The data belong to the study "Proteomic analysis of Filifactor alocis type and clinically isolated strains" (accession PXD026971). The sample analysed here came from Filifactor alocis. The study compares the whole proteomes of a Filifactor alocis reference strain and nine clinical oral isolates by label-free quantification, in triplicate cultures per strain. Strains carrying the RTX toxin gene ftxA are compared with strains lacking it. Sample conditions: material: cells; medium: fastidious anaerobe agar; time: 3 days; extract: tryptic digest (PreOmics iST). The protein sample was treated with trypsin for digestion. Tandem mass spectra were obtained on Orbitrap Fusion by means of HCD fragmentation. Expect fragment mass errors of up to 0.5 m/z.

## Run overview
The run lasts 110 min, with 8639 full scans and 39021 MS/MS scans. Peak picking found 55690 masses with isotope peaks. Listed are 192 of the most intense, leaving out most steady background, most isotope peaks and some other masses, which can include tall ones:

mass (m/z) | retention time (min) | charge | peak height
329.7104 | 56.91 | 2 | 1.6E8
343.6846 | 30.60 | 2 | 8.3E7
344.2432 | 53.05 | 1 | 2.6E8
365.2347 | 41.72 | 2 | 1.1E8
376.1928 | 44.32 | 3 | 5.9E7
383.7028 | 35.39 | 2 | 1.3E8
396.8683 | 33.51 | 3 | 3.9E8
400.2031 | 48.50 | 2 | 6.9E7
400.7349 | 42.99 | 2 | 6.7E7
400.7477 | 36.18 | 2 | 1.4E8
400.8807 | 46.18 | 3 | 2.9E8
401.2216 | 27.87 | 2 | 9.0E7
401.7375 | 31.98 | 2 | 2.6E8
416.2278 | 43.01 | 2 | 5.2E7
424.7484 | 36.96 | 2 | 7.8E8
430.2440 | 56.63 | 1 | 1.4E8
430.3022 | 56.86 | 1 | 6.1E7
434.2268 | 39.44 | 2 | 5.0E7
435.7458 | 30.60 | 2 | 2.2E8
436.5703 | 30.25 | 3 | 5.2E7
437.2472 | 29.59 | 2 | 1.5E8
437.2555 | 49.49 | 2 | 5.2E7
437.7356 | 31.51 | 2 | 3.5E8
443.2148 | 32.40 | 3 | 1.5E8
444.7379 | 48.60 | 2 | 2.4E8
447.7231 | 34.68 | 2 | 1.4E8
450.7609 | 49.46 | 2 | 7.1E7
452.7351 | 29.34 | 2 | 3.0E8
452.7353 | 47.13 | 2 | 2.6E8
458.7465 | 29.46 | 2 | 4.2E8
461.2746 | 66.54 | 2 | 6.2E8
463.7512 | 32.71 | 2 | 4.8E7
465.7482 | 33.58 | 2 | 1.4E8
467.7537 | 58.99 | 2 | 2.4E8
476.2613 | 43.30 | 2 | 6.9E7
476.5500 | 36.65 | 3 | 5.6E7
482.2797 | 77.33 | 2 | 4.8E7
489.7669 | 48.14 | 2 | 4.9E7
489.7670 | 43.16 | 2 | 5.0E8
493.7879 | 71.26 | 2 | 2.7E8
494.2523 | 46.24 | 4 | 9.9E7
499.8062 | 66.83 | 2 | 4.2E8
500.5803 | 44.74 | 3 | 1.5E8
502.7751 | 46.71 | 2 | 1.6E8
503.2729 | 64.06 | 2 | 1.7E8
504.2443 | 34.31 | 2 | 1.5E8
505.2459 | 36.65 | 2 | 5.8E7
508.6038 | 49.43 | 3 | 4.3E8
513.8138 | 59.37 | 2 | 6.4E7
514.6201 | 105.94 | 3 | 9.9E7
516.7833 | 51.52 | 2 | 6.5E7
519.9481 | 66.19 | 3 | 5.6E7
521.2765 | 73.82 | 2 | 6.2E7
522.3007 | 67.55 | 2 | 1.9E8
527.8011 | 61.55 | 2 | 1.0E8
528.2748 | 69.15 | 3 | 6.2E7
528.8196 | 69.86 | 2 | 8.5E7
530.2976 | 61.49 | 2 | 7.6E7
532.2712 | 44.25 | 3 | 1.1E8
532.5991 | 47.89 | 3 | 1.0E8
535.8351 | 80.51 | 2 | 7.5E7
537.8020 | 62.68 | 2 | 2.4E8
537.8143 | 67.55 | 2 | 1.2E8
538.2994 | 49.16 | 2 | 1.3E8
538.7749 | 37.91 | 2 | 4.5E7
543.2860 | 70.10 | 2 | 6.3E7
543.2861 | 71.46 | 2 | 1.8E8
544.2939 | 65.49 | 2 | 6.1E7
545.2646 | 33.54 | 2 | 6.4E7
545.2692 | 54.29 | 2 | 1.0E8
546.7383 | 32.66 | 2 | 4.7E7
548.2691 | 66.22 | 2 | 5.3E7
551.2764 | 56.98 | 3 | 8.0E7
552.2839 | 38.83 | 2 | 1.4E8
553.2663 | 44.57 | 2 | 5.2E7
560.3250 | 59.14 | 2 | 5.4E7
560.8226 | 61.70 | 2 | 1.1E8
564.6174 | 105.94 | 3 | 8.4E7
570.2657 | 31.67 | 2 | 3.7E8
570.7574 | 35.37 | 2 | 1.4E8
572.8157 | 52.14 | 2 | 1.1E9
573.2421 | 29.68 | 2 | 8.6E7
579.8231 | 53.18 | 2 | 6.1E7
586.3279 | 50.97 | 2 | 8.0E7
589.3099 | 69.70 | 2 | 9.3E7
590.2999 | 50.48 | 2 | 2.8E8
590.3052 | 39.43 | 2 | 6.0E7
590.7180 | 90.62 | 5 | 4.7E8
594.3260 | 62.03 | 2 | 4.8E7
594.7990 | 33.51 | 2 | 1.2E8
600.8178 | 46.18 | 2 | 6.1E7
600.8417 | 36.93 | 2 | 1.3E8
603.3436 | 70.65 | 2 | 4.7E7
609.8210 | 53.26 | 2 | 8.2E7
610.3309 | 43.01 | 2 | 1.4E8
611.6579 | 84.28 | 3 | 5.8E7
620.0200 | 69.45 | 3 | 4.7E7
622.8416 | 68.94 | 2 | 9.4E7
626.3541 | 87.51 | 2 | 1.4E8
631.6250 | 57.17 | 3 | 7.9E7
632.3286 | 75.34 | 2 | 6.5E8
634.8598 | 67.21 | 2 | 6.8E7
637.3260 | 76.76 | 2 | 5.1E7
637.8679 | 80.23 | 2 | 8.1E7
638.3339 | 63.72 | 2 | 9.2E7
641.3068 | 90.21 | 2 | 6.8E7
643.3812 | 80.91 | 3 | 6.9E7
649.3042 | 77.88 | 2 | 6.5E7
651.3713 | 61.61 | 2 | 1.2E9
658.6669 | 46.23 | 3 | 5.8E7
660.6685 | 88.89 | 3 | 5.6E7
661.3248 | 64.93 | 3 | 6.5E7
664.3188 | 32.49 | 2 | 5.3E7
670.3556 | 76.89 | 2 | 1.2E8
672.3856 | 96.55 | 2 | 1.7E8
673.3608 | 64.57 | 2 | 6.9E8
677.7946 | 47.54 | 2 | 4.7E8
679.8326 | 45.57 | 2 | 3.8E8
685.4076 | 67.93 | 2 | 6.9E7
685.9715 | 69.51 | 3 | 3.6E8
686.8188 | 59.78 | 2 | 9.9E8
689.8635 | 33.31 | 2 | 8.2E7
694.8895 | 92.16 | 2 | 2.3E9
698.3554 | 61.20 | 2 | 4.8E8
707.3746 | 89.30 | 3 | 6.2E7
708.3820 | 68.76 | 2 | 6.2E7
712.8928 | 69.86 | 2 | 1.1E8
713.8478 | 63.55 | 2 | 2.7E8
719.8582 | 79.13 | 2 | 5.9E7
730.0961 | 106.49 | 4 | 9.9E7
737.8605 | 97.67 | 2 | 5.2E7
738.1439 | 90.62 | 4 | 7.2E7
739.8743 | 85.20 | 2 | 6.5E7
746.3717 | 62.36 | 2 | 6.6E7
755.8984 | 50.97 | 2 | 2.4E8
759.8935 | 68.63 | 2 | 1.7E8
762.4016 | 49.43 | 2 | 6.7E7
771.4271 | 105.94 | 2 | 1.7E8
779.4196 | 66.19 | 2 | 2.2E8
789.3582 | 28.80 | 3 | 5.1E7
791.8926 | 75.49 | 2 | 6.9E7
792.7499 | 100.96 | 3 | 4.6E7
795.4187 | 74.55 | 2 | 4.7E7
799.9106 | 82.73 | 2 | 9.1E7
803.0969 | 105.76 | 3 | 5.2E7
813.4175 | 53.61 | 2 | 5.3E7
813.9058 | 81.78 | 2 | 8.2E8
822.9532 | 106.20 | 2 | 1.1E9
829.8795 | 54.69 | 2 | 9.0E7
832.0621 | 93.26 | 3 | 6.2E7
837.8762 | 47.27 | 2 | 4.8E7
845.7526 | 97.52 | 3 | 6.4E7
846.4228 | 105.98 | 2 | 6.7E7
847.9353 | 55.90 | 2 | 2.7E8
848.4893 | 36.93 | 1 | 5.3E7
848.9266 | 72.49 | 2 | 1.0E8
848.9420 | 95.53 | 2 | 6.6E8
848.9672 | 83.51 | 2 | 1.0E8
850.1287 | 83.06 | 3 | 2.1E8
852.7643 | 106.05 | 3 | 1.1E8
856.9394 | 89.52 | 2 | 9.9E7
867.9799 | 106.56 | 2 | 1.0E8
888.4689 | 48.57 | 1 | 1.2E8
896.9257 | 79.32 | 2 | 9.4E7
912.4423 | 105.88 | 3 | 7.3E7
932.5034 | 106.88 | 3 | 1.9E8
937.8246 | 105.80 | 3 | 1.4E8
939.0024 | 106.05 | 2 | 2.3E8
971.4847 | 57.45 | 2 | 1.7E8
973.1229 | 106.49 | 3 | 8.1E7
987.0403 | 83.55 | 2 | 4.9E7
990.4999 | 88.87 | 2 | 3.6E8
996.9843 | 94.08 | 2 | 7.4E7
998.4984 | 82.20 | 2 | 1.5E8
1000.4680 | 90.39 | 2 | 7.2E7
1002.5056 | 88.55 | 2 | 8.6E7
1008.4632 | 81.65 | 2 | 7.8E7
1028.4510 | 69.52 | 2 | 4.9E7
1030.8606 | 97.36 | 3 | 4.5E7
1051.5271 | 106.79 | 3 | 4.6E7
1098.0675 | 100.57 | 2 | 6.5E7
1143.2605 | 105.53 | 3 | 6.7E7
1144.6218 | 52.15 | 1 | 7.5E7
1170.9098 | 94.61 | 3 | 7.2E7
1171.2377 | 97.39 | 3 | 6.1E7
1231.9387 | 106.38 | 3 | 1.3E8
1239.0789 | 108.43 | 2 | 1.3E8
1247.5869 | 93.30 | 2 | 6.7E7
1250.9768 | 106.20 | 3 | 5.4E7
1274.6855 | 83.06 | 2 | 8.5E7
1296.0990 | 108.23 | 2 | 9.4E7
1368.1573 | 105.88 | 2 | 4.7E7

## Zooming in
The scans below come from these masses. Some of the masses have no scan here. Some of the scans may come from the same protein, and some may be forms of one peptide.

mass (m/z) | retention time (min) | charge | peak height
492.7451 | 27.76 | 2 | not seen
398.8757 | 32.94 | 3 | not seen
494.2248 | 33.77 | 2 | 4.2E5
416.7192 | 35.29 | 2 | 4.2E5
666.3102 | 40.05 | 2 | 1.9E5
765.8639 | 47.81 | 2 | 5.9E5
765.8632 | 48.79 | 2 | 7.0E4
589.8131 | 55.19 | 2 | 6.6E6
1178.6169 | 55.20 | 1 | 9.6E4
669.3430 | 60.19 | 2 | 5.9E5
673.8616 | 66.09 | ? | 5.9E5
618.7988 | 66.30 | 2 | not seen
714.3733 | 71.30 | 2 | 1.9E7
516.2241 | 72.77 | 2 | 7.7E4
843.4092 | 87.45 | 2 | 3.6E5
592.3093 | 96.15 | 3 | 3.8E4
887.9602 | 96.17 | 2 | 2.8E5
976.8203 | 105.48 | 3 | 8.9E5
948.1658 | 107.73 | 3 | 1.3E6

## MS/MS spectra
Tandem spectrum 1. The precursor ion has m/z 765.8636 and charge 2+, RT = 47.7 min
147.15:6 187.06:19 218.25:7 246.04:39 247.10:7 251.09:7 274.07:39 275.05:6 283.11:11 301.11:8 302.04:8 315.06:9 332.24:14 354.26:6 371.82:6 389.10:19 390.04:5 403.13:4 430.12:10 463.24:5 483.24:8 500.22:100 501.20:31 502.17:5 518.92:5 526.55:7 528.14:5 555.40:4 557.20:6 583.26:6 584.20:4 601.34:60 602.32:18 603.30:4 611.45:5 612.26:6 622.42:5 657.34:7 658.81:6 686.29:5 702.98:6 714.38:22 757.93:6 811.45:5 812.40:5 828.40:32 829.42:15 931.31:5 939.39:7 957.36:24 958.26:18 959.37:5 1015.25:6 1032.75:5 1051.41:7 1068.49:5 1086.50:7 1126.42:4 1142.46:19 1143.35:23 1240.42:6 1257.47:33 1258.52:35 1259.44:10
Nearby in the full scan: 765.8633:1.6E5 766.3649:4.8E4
Likeliest peptide: SWDGQENITPANAK (confidence 99%)
Protein: Gliding motility protein (HMPREF0389_01330, D6GT92)
What each peak is: y5 500.22, y6 601.34, b2 274.07, a2 246.04, y12 1257.47, y8 828.40, y5 iso1 501.20, y9 957.36, y7 714.38, b3 389.10, y11 1142.46, y9 iso1 958.26, y6 iso1 602.32, y8 iso1 829.42, y3 332.24, y3-NH3 315.06, y5-NH3 483.24, y2 218.25, y9-H2O 939.39, y6-H2O 583.26, b5-NH3 557.20, y1 147.15, y8-NH3 811.45, y10-NH3 1068.49, b3 iso1 390.04, b6-NH3 686.29, y4 403.13

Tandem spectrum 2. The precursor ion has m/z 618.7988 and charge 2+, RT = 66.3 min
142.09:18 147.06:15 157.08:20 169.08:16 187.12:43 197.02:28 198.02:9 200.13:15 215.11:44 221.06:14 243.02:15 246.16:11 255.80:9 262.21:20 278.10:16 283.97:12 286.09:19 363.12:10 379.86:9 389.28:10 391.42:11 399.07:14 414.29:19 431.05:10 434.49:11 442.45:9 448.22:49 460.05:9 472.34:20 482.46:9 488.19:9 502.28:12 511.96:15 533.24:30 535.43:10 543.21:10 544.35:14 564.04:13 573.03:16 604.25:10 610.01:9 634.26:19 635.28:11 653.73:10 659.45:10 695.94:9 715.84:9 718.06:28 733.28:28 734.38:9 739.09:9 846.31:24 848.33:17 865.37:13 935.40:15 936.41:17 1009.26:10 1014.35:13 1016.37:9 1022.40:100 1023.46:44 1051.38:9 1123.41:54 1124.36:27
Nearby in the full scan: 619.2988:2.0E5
Likeliest peptide: ITSSDVWWDK (confidence 99%)
Protein: LPXTG-motif cell wall anchor domain protein (HMPREF0389_01424, D6GTI6)
What each peak is: y8 1022.40, y9 1123.41, y3 448.22, y8 iso1 1023.46, b2 215.11, a2 187.12, y5 733.28, b2-H2O 197.02, y9 iso1 1124.36, y2 262.21, y4 634.26, y6 848.33, y7 935.40, y1 147.06, b4 389.28, y5 iso1 734.38, prec-H2O++ 610.01

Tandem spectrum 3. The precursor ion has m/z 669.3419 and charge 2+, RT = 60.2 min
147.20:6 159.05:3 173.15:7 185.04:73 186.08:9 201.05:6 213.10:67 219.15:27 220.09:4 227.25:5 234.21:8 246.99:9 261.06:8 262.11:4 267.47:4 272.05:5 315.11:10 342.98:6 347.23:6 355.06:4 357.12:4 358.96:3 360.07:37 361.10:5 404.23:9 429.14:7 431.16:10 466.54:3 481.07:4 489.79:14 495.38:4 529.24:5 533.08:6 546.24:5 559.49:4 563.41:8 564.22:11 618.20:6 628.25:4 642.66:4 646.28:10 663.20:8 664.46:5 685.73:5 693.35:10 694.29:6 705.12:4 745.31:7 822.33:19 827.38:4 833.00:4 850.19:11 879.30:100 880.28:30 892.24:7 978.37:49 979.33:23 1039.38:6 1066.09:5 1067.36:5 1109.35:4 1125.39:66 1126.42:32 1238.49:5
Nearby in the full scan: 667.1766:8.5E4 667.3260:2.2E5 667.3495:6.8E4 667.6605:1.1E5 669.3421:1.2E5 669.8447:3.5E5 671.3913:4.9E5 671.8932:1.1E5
Likeliest peptide: VIFVGEEC[Carbamidomethyl]GISK (confidence 99%)
Protein: Gliding motility protein (HMPREF0389_01330, D6GT92)
What each peak is: y8 879.30, a2 185.04, b2 213.10, y10 1125.39, y9 978.37, b3 360.07, y10 iso1 1126.42, y8 iso1 880.28, y9 iso1 979.33, y7 822.33, y9++ 489.79, y5 564.22, a4 or y8-H2O++ 431.16, y6 693.35, y4 404.23, y10++ 563.41, y2 234.21, y1 147.20, b3 iso1 361.10, y5-H2O 546.24, y11 1238.49

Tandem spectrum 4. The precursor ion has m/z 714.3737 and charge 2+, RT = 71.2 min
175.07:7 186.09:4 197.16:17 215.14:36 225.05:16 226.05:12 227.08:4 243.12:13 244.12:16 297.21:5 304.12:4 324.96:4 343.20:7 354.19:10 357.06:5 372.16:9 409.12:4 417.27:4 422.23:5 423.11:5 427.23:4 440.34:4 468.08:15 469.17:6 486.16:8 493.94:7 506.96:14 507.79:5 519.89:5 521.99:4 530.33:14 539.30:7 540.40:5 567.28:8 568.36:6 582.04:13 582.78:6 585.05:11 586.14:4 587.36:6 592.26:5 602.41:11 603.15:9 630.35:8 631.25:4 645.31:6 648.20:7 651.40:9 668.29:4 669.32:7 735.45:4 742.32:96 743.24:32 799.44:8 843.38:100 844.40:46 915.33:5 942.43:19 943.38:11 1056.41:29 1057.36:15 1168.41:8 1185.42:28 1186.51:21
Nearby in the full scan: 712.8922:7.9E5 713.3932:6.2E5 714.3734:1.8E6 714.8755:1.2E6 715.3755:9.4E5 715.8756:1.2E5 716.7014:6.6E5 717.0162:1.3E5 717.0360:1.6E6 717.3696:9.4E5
Likeliest peptide: EIENVTPDLLER (confidence 99%)
Protein: Arginine deiminase (arcA, D6GTZ4)
What each peak is: y7 843.38, y6 742.32, y7 iso1 844.40, a2 215.14, y6 iso1 743.24, y9 1056.41, y10 1185.42, y10 iso1 1186.51, y8 942.43, b2-H2O 225.05, b4-H2O 468.08, y9 iso1 1057.36, y4 530.33, b2 243.12, b5 585.05, y8 iso1 943.38, b3-H2O 354.19, b3 372.16, y10-NH3 1168.41, b4 486.16, b5-H2O 567.28, y1 175.07, b6-NH3 669.32, y5 645.31, y7++ 422.23, b6-H2O 668.29, y3 417.27, b5 iso1 586.14, y2 304.12

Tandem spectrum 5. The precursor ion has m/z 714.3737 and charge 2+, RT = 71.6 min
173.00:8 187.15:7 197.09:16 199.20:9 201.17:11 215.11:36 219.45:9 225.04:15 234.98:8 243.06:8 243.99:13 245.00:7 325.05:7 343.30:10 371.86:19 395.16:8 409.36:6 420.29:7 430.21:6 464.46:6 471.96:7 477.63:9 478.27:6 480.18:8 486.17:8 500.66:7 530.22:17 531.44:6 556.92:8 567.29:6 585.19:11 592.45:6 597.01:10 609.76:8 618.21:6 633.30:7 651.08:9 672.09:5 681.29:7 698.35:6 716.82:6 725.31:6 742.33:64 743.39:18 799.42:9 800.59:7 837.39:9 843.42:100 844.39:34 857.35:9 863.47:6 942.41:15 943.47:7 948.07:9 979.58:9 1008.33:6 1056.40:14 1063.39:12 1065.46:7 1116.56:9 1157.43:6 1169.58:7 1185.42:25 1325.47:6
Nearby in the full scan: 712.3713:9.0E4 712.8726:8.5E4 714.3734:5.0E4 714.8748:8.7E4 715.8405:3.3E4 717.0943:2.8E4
The same precursor as scan 4 and at about the same time. Recurring here: scan 4's b4, b5, y4, y6, y7, y8, y9 and y10.
Likeliest peptide: EIENVTPDLLER (confidence 99%)
Protein: Arginine deiminase (arcA, D6GTZ4)
What each peak is: y7 843.42, y6 742.33, a2 215.11, y7 iso1 844.39, y10 1185.42, y6++ 371.86, y6 iso1 743.39, y4 530.22, b2-H2O 225.04, y8 942.41, y9 1056.40, b5 585.19, b2 243.06, b4 486.17, y8 iso1 943.47, b5-H2O 567.29, y6-NH3 725.31

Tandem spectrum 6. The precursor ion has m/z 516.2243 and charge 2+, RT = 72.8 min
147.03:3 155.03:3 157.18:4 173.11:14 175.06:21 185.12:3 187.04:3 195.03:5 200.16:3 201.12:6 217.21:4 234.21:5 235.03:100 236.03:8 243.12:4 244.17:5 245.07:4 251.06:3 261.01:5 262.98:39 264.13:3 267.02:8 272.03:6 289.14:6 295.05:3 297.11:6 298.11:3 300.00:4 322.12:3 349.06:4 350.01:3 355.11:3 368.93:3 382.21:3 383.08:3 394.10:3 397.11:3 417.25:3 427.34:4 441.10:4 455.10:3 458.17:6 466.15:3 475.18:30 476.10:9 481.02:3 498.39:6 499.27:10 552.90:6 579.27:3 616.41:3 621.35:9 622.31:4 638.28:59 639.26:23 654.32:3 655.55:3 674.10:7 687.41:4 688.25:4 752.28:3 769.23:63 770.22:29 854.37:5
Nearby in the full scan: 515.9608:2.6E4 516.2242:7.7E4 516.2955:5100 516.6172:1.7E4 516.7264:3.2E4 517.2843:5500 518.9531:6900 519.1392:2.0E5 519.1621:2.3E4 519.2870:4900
Likeliest peptide: DFMYWNR (confidence 99%)
Protein: Gliding motility protein (HMPREF0389_01330, D6GT92)
What each peak is: a2 235.03, y5 769.23, y4 638.28, b2 262.98, y3 475.18, y5 iso1 770.22, y4 iso1 639.26, y1 175.06, y3 iso1 476.10, y3-NH3 458.17, y2 289.14, b3 394.10, y5-NH3 752.28

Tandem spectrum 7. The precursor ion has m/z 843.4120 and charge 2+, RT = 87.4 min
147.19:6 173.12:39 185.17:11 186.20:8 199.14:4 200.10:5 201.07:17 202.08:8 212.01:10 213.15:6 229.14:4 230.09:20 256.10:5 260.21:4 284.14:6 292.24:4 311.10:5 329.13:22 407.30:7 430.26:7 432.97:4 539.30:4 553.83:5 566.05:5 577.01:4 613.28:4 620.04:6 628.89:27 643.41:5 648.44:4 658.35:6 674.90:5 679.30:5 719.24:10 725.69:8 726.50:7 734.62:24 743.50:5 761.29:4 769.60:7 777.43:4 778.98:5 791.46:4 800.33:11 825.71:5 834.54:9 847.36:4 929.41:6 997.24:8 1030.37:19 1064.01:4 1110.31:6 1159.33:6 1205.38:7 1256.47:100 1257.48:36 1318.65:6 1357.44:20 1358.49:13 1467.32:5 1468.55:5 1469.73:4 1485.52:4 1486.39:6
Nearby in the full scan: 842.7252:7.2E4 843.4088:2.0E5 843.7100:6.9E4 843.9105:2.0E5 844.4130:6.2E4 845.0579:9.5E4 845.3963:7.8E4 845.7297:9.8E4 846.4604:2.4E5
Likeliest peptide: TVQTPETEFDMFLK (confidence 99%)
Protein: LPXTG-motif cell wall anchor domain protein (HMPREF0389_01424, D6GTI6)
What each peak is: y10 1256.47, a2 173.12, y10 iso1 1257.48, y10++ 628.89, y12-H2O++ 734.62, b3 329.13, y11 1357.44, y8 1030.37, b2 201.07, y11 iso1 1358.49, y6 800.33, prec-H2O++ 834.54, b4 430.26, y3 407.30, y9 1159.33, y7 929.41, y1 147.19, y12++ 743.50, y11++ 679.30, b3-H2O 311.10, y12-NH3 1468.55, y12 1485.52, y2 260.21, y12-NH3 iso1 1469.73

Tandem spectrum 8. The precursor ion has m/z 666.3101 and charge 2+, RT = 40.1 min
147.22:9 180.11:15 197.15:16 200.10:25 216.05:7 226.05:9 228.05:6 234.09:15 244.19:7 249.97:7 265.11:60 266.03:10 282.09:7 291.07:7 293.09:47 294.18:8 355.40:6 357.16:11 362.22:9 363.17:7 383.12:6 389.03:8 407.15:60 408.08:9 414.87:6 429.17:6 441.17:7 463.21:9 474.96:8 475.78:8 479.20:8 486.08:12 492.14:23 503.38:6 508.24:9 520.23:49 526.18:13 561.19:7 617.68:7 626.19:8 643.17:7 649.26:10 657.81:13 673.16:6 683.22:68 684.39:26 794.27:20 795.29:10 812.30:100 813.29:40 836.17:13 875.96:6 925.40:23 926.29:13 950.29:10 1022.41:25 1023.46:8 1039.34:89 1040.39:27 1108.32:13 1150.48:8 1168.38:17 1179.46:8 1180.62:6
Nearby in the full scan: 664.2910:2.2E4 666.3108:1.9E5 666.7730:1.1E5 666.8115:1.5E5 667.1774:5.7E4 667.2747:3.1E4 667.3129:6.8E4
Likeliest peptide: YENIEYGTAGSK (confidence 99%)
Protein: LPXTG-motif cell wall anchor domain protein (HMPREF0389_01424, D6GTI6)
What each peak is: y8 812.30, y10 1039.34, y7 683.22, b3 407.15, a2 265.11, y6 or b4 520.23, b2 293.09, y8 iso1 813.29, y10 iso1 1040.39, y7 iso1 684.39, y10-NH3 1022.41, y9 925.40, a4 492.14, b6-H2O 794.27, y11 or b11-NH3 1168.38, y2 234.09, y9 iso1 926.29, b5 649.26, y4 362.22, y5 463.21, b3 iso1 408.08, y10-NH3 iso1 1023.46, b3-H2O 389.03, y11-H2O 1150.48, y3 291.07, y2-H2O 216.05

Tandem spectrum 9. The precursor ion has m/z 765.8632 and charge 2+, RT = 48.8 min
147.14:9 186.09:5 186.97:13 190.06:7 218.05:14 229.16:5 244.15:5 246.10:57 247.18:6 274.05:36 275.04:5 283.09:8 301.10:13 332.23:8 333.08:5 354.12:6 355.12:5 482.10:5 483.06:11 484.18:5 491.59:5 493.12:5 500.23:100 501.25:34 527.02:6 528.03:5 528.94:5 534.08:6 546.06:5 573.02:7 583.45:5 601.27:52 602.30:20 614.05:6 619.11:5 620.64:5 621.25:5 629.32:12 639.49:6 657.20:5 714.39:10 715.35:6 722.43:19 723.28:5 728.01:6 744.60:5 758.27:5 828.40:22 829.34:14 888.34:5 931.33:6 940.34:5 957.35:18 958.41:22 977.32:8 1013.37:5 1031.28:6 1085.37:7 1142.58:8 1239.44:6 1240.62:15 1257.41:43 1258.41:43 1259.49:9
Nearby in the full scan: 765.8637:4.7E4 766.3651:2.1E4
Same precursor as scan 1. Recurring here: scan 1's y3, y5, y6, y7, y8, y9, y11 and y12.
Likeliest peptide: SWDGQENITPANAK (confidence 99%)
Protein: Gliding motility protein (HMPREF0389_01330, D6GT92)
What each peak is: y5 500.23, a2 246.10, y6 601.27, y12 1257.41, b2 274.05, y5 iso1 501.25, y8 828.40, y6 iso1 602.30, y13++ 722.43, y9 957.35, y12-NH3 1240.62, y2 218.05, y8 iso1 829.34, y12++ 629.32, y7 714.39, y1 147.14, y3 332.23, y11 1142.58, b9 1031.28, b9-H2O 1013.37, y9-NH3 940.34

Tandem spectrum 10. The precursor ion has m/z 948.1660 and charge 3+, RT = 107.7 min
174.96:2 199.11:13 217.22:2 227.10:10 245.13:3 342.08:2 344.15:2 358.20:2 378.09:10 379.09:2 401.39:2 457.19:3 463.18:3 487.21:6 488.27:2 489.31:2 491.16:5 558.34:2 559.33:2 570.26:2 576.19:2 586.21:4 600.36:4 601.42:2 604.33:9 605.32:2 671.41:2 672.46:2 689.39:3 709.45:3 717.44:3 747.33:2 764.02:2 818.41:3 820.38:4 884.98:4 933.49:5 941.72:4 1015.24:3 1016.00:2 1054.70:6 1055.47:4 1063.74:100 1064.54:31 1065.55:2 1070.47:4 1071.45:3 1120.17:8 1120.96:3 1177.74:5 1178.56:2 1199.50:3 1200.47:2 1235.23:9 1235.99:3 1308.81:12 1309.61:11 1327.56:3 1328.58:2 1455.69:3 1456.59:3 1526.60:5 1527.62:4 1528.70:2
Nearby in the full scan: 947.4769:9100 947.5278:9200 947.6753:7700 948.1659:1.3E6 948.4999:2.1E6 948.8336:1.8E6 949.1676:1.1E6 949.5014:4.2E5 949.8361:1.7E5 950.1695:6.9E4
Likeliest peptide: LLFDDIPFLEIAQQEHDAFAQILR (confidence 99%)
Protein: Arginine deiminase (arcA, D6GTZ4)
What each peak is: y18++ 1063.74, a2 199.11, y22++ 1308.81, b2 227.10, y21++ 1235.23, b5 604.33, y19++ 1120.17, y13 1526.60, y8 933.49, y20++ 1177.74, y5 600.36, y15++ 884.98, y9 1070.47, y13 iso1 1527.62, y14++ 820.38, b5-H2O 586.21, y11 1327.56, y12 1455.69, y10 1199.50, y17++ 1015.24, y12 iso1 1456.59, y7 818.41, y9 iso1 1071.45, b6 717.44, y13++ 764.02, b5 iso1 605.32, y10 iso1 1200.47, y1 174.96, y11 iso1 1328.58, y5 iso1 601.42

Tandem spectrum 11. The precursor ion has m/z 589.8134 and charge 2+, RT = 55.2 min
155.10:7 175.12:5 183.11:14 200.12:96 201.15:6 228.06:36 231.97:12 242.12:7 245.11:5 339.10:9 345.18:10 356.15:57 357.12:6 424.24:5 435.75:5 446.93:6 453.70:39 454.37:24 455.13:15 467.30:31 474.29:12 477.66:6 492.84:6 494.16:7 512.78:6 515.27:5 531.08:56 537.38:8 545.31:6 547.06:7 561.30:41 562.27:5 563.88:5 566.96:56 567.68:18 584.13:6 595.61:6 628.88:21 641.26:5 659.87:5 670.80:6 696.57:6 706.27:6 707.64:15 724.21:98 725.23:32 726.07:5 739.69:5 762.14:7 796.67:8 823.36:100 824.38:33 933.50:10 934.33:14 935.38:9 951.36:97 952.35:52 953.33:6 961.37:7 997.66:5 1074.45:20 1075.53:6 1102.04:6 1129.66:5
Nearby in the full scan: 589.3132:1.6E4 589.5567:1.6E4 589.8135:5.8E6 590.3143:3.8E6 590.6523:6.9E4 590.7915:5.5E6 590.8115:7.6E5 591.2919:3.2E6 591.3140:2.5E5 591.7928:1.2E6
Likeliest peptide: NLQVYSEIGR (confidence 99%)
Protein: Arginine deiminase (arcA, D6GTZ4)
What each peak is: y7 823.36, y6 724.21, y8 951.36, a2 200.12, b3 356.15, y8 iso1 952.35, y5 561.30, b2 228.06, y7 iso1 824.38, y6 iso1 725.23, y8-NH3 934.33, y4 474.29, y2 231.97, y8-H2O 933.50, y3 345.18, y8-NH3 iso1 935.38, b3-NH3 339.10, y6-H2O 706.27, b3 iso1 357.12, y5 iso1 562.27, y1 175.12

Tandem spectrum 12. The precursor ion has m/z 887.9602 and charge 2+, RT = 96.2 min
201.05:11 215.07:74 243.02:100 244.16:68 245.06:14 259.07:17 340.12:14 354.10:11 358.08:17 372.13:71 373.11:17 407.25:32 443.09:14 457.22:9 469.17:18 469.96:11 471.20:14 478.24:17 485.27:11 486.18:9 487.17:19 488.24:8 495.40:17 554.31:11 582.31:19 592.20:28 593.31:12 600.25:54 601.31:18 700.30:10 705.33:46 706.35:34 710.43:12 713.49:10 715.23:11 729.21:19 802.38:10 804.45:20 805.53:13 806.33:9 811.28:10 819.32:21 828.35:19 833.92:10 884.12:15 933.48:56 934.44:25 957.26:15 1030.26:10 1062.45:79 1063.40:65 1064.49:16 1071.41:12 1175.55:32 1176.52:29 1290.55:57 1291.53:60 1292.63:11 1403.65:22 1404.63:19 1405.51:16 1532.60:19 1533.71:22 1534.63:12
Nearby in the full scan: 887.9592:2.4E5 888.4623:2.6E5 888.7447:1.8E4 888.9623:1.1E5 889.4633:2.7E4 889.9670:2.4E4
Likeliest peptide: IEELDIEEVLNAYPK (confidence 99%)
Protein: Gliding motility protein (HMPREF0389_01330, D6GT92)
What each peak is: b2 243.02, y9 1062.45, a2 215.07, b3 372.13, y9 iso1 1063.40, y11 1290.55, y8 933.48, b5 600.25, y6 705.33, y10 1175.55, y3 407.25, y10 iso1 1176.52, y5 592.20, y8 iso1 934.44, y12 1403.65, y7 804.45, b5-H2O 582.31, y12 iso1 1404.63, y13 1532.60, b5 iso1 601.31, b3 iso1 373.11, y4 478.24, y7 iso1 805.53, y5 iso1 593.31, b4 485.27, b3-H2O 354.10, a4 457.22

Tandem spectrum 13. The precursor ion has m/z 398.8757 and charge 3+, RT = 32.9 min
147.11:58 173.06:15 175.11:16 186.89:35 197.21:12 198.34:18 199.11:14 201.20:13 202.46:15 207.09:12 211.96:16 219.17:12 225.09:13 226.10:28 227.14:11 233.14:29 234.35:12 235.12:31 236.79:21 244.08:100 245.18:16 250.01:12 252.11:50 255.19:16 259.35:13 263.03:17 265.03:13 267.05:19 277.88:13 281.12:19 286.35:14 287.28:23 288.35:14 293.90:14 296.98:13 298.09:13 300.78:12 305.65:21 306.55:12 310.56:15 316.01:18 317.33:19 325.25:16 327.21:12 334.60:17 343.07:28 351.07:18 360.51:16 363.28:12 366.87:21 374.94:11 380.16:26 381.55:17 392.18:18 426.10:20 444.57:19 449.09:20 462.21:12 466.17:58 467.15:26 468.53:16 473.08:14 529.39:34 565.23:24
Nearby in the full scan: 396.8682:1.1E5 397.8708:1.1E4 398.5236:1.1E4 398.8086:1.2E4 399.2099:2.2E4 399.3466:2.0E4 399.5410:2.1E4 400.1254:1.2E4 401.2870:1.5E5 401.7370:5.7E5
Likeliest peptide: NHVDVTGEVPK (confidence 99%)
Protein: LPXTG-motif cell wall anchor domain protein (HMPREF0389_01424, D6GTI6)
What each peak is: y2 244.08, b4 466.17, y1 147.11, b2 252.11, y5 529.39, y2-H2O 226.10, b5 565.23, b3 351.07

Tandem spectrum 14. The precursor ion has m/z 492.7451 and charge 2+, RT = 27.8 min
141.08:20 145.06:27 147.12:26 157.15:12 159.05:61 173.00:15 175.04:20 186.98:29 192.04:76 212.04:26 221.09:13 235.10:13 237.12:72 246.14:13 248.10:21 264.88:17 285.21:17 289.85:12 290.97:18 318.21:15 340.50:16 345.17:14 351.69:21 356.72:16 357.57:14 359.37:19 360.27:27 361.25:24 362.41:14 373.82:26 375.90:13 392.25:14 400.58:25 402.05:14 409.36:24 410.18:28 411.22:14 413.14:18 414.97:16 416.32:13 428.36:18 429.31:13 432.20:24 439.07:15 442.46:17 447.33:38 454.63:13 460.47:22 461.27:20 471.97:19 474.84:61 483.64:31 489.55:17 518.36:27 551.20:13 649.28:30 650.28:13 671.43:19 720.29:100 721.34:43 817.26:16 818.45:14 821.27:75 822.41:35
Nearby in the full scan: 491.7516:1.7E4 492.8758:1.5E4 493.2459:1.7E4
Likeliest peptide: YTAC[Carbamidomethyl]QITK (confidence 95%)
Protein: Gliding motility protein (HMPREF0389_01330, D6GT92)
What each peak is: y6 720.29, y7 821.27, a2 237.12, y6 iso1 721.34, y7 iso1 822.41, prec-H2O++ 483.64, y5 649.28, y1 147.12, y2 248.10, y5 iso1 650.28

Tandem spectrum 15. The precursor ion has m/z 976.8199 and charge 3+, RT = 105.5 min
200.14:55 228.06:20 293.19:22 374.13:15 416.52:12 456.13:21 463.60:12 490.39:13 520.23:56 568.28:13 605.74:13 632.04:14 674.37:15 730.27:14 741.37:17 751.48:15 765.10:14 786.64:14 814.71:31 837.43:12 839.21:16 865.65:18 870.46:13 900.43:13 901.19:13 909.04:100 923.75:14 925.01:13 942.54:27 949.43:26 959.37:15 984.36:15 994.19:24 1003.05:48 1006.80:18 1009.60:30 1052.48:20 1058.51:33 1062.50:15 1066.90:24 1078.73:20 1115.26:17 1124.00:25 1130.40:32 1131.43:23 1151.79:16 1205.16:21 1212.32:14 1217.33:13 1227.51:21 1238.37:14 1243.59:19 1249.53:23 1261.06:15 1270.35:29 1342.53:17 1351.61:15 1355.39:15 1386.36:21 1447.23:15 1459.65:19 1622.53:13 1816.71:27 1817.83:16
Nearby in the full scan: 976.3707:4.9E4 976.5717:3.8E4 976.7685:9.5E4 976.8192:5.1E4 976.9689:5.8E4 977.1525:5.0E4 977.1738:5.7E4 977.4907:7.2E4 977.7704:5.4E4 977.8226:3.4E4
Likeliest peptide: NLYEYLQSTPFISELFLENHNQTK (confidence 99%)
Protein: Gliding motility protein (HMPREF0389_01330, D6GT92)
What each peak is: y15++ 909.04, b4 520.23, a2 200.14, y17++ 1003.05, y18-NH3++ or y18-H2O++ 1058.51, y9 1130.40, y15 1816.71, y19++ 1124.00, y18++ 1066.90, y9 iso1 1131.43, y20++ 1205.16, b2 228.06, y10 1243.59, y12 1459.65, y6 741.37, y15 iso1 1817.83, b19++ 1151.79, b3-NH3 374.13, y22++ 1351.61, y16++ 959.37, y12++ 730.27, y13++ 786.64, y7 870.46, y22+++ 901.19, y4 490.39

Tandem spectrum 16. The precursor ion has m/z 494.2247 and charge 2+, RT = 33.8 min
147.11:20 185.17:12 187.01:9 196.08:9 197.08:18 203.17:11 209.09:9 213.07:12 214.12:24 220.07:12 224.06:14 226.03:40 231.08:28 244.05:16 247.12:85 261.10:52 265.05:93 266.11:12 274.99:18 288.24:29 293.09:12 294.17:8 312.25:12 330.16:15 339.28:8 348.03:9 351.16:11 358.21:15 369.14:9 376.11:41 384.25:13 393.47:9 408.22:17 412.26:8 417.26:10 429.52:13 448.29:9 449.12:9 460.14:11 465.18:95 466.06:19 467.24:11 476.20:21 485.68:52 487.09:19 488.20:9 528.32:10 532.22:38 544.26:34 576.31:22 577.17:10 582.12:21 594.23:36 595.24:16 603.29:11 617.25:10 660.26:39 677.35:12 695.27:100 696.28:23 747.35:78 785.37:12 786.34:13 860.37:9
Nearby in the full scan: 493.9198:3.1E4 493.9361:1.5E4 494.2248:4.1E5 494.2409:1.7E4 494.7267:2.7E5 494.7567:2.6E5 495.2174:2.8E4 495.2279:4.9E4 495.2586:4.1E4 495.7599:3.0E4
Likeliest peptide: EYTEGFNK (confidence 99%)
Protein: Gliding motility protein (HMPREF0389_01330, D6GT92)
What each peak is: y6 695.27, y4 465.18, a2 265.05, y2 261.10, b3-H2O 376.11, y5 594.23, y6 iso1 696.28, y1 147.11, y4 iso1 466.06, b2-H2O 274.99, y3 408.22, y5 iso1 595.24, y2-NH3 244.05, b2 293.09

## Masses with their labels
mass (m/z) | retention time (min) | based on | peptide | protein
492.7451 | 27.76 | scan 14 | YTAC[Carbamidomethyl]QITK | Gliding motility protein (D6GT92)
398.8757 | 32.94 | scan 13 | NHVDVTGEVPK | LPXTG-motif cell wall anchor domain protein (D6GTI6)
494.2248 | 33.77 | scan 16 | EYTEGFNK | Gliding motility protein (D6GT92)
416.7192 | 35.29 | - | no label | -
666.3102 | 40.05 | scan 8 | YENIEYGTAGSK | LPXTG-motif cell wall anchor domain protein (D6GTI6)
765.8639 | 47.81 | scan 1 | SWDGQENITPANAK | Gliding motility protein (D6GT92)
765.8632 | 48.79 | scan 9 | SWDGQENITPANAK | Gliding motility protein (D6GT92)
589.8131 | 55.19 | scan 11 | NLQVYSEIGR | arcA
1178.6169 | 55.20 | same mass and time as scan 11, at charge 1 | NLQVYSEIGR | arcA
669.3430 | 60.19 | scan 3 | VIFVGEEC[Carbamidomethyl]GISK | Gliding motility protein (D6GT92)
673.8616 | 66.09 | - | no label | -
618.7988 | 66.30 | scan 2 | ITSSDVWWDK | LPXTG-motif cell wall anchor domain protein (D6GTI6)
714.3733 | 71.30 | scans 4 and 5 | EIENVTPDLLER | arcA
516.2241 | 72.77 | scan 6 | DFMYWNR | Gliding motility protein (D6GT92)
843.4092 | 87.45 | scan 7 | TVQTPETEFDMFLK | LPXTG-motif cell wall anchor domain protein (D6GTI6)
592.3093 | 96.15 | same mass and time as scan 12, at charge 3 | IEELDIEEVLNAYPK | Gliding motility protein (D6GT92)
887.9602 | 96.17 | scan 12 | IEELDIEEVLNAYPK | Gliding motility protein (D6GT92)
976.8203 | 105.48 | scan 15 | NLYEYLQSTPFISELFLENHNQTK | Gliding motility protein (D6GT92)
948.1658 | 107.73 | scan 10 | LLFDDIPFLEIAQQEHDAFAQILR | arcA

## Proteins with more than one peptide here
- Scans 1, 3, 6, 9, 12, 14, 15 and 16: 7 peptides of Gliding motility protein (HMPREF0389_01330, D6GT92). These scans cover residues 19-26, 63-69, 137-148, 181-204, 280-294, 395-408 and 442-449 of its 497 residues.
- Scans 2, 7, 8 and 13: 4 peptides of LPXTG-motif cell wall anchor domain protein (HMPREF0389_01424, D6GTI6). These scans cover residues 1235-1246, 1298-1311, 1416-1425 and 1647-1657 of its 1870 residues.
- Scans 4, 5, 10 and 11: 3 peptides of Arginine deiminase (arcA, D6GTZ4). These scans cover residues 6-15 and 27-62 of its 410 residues.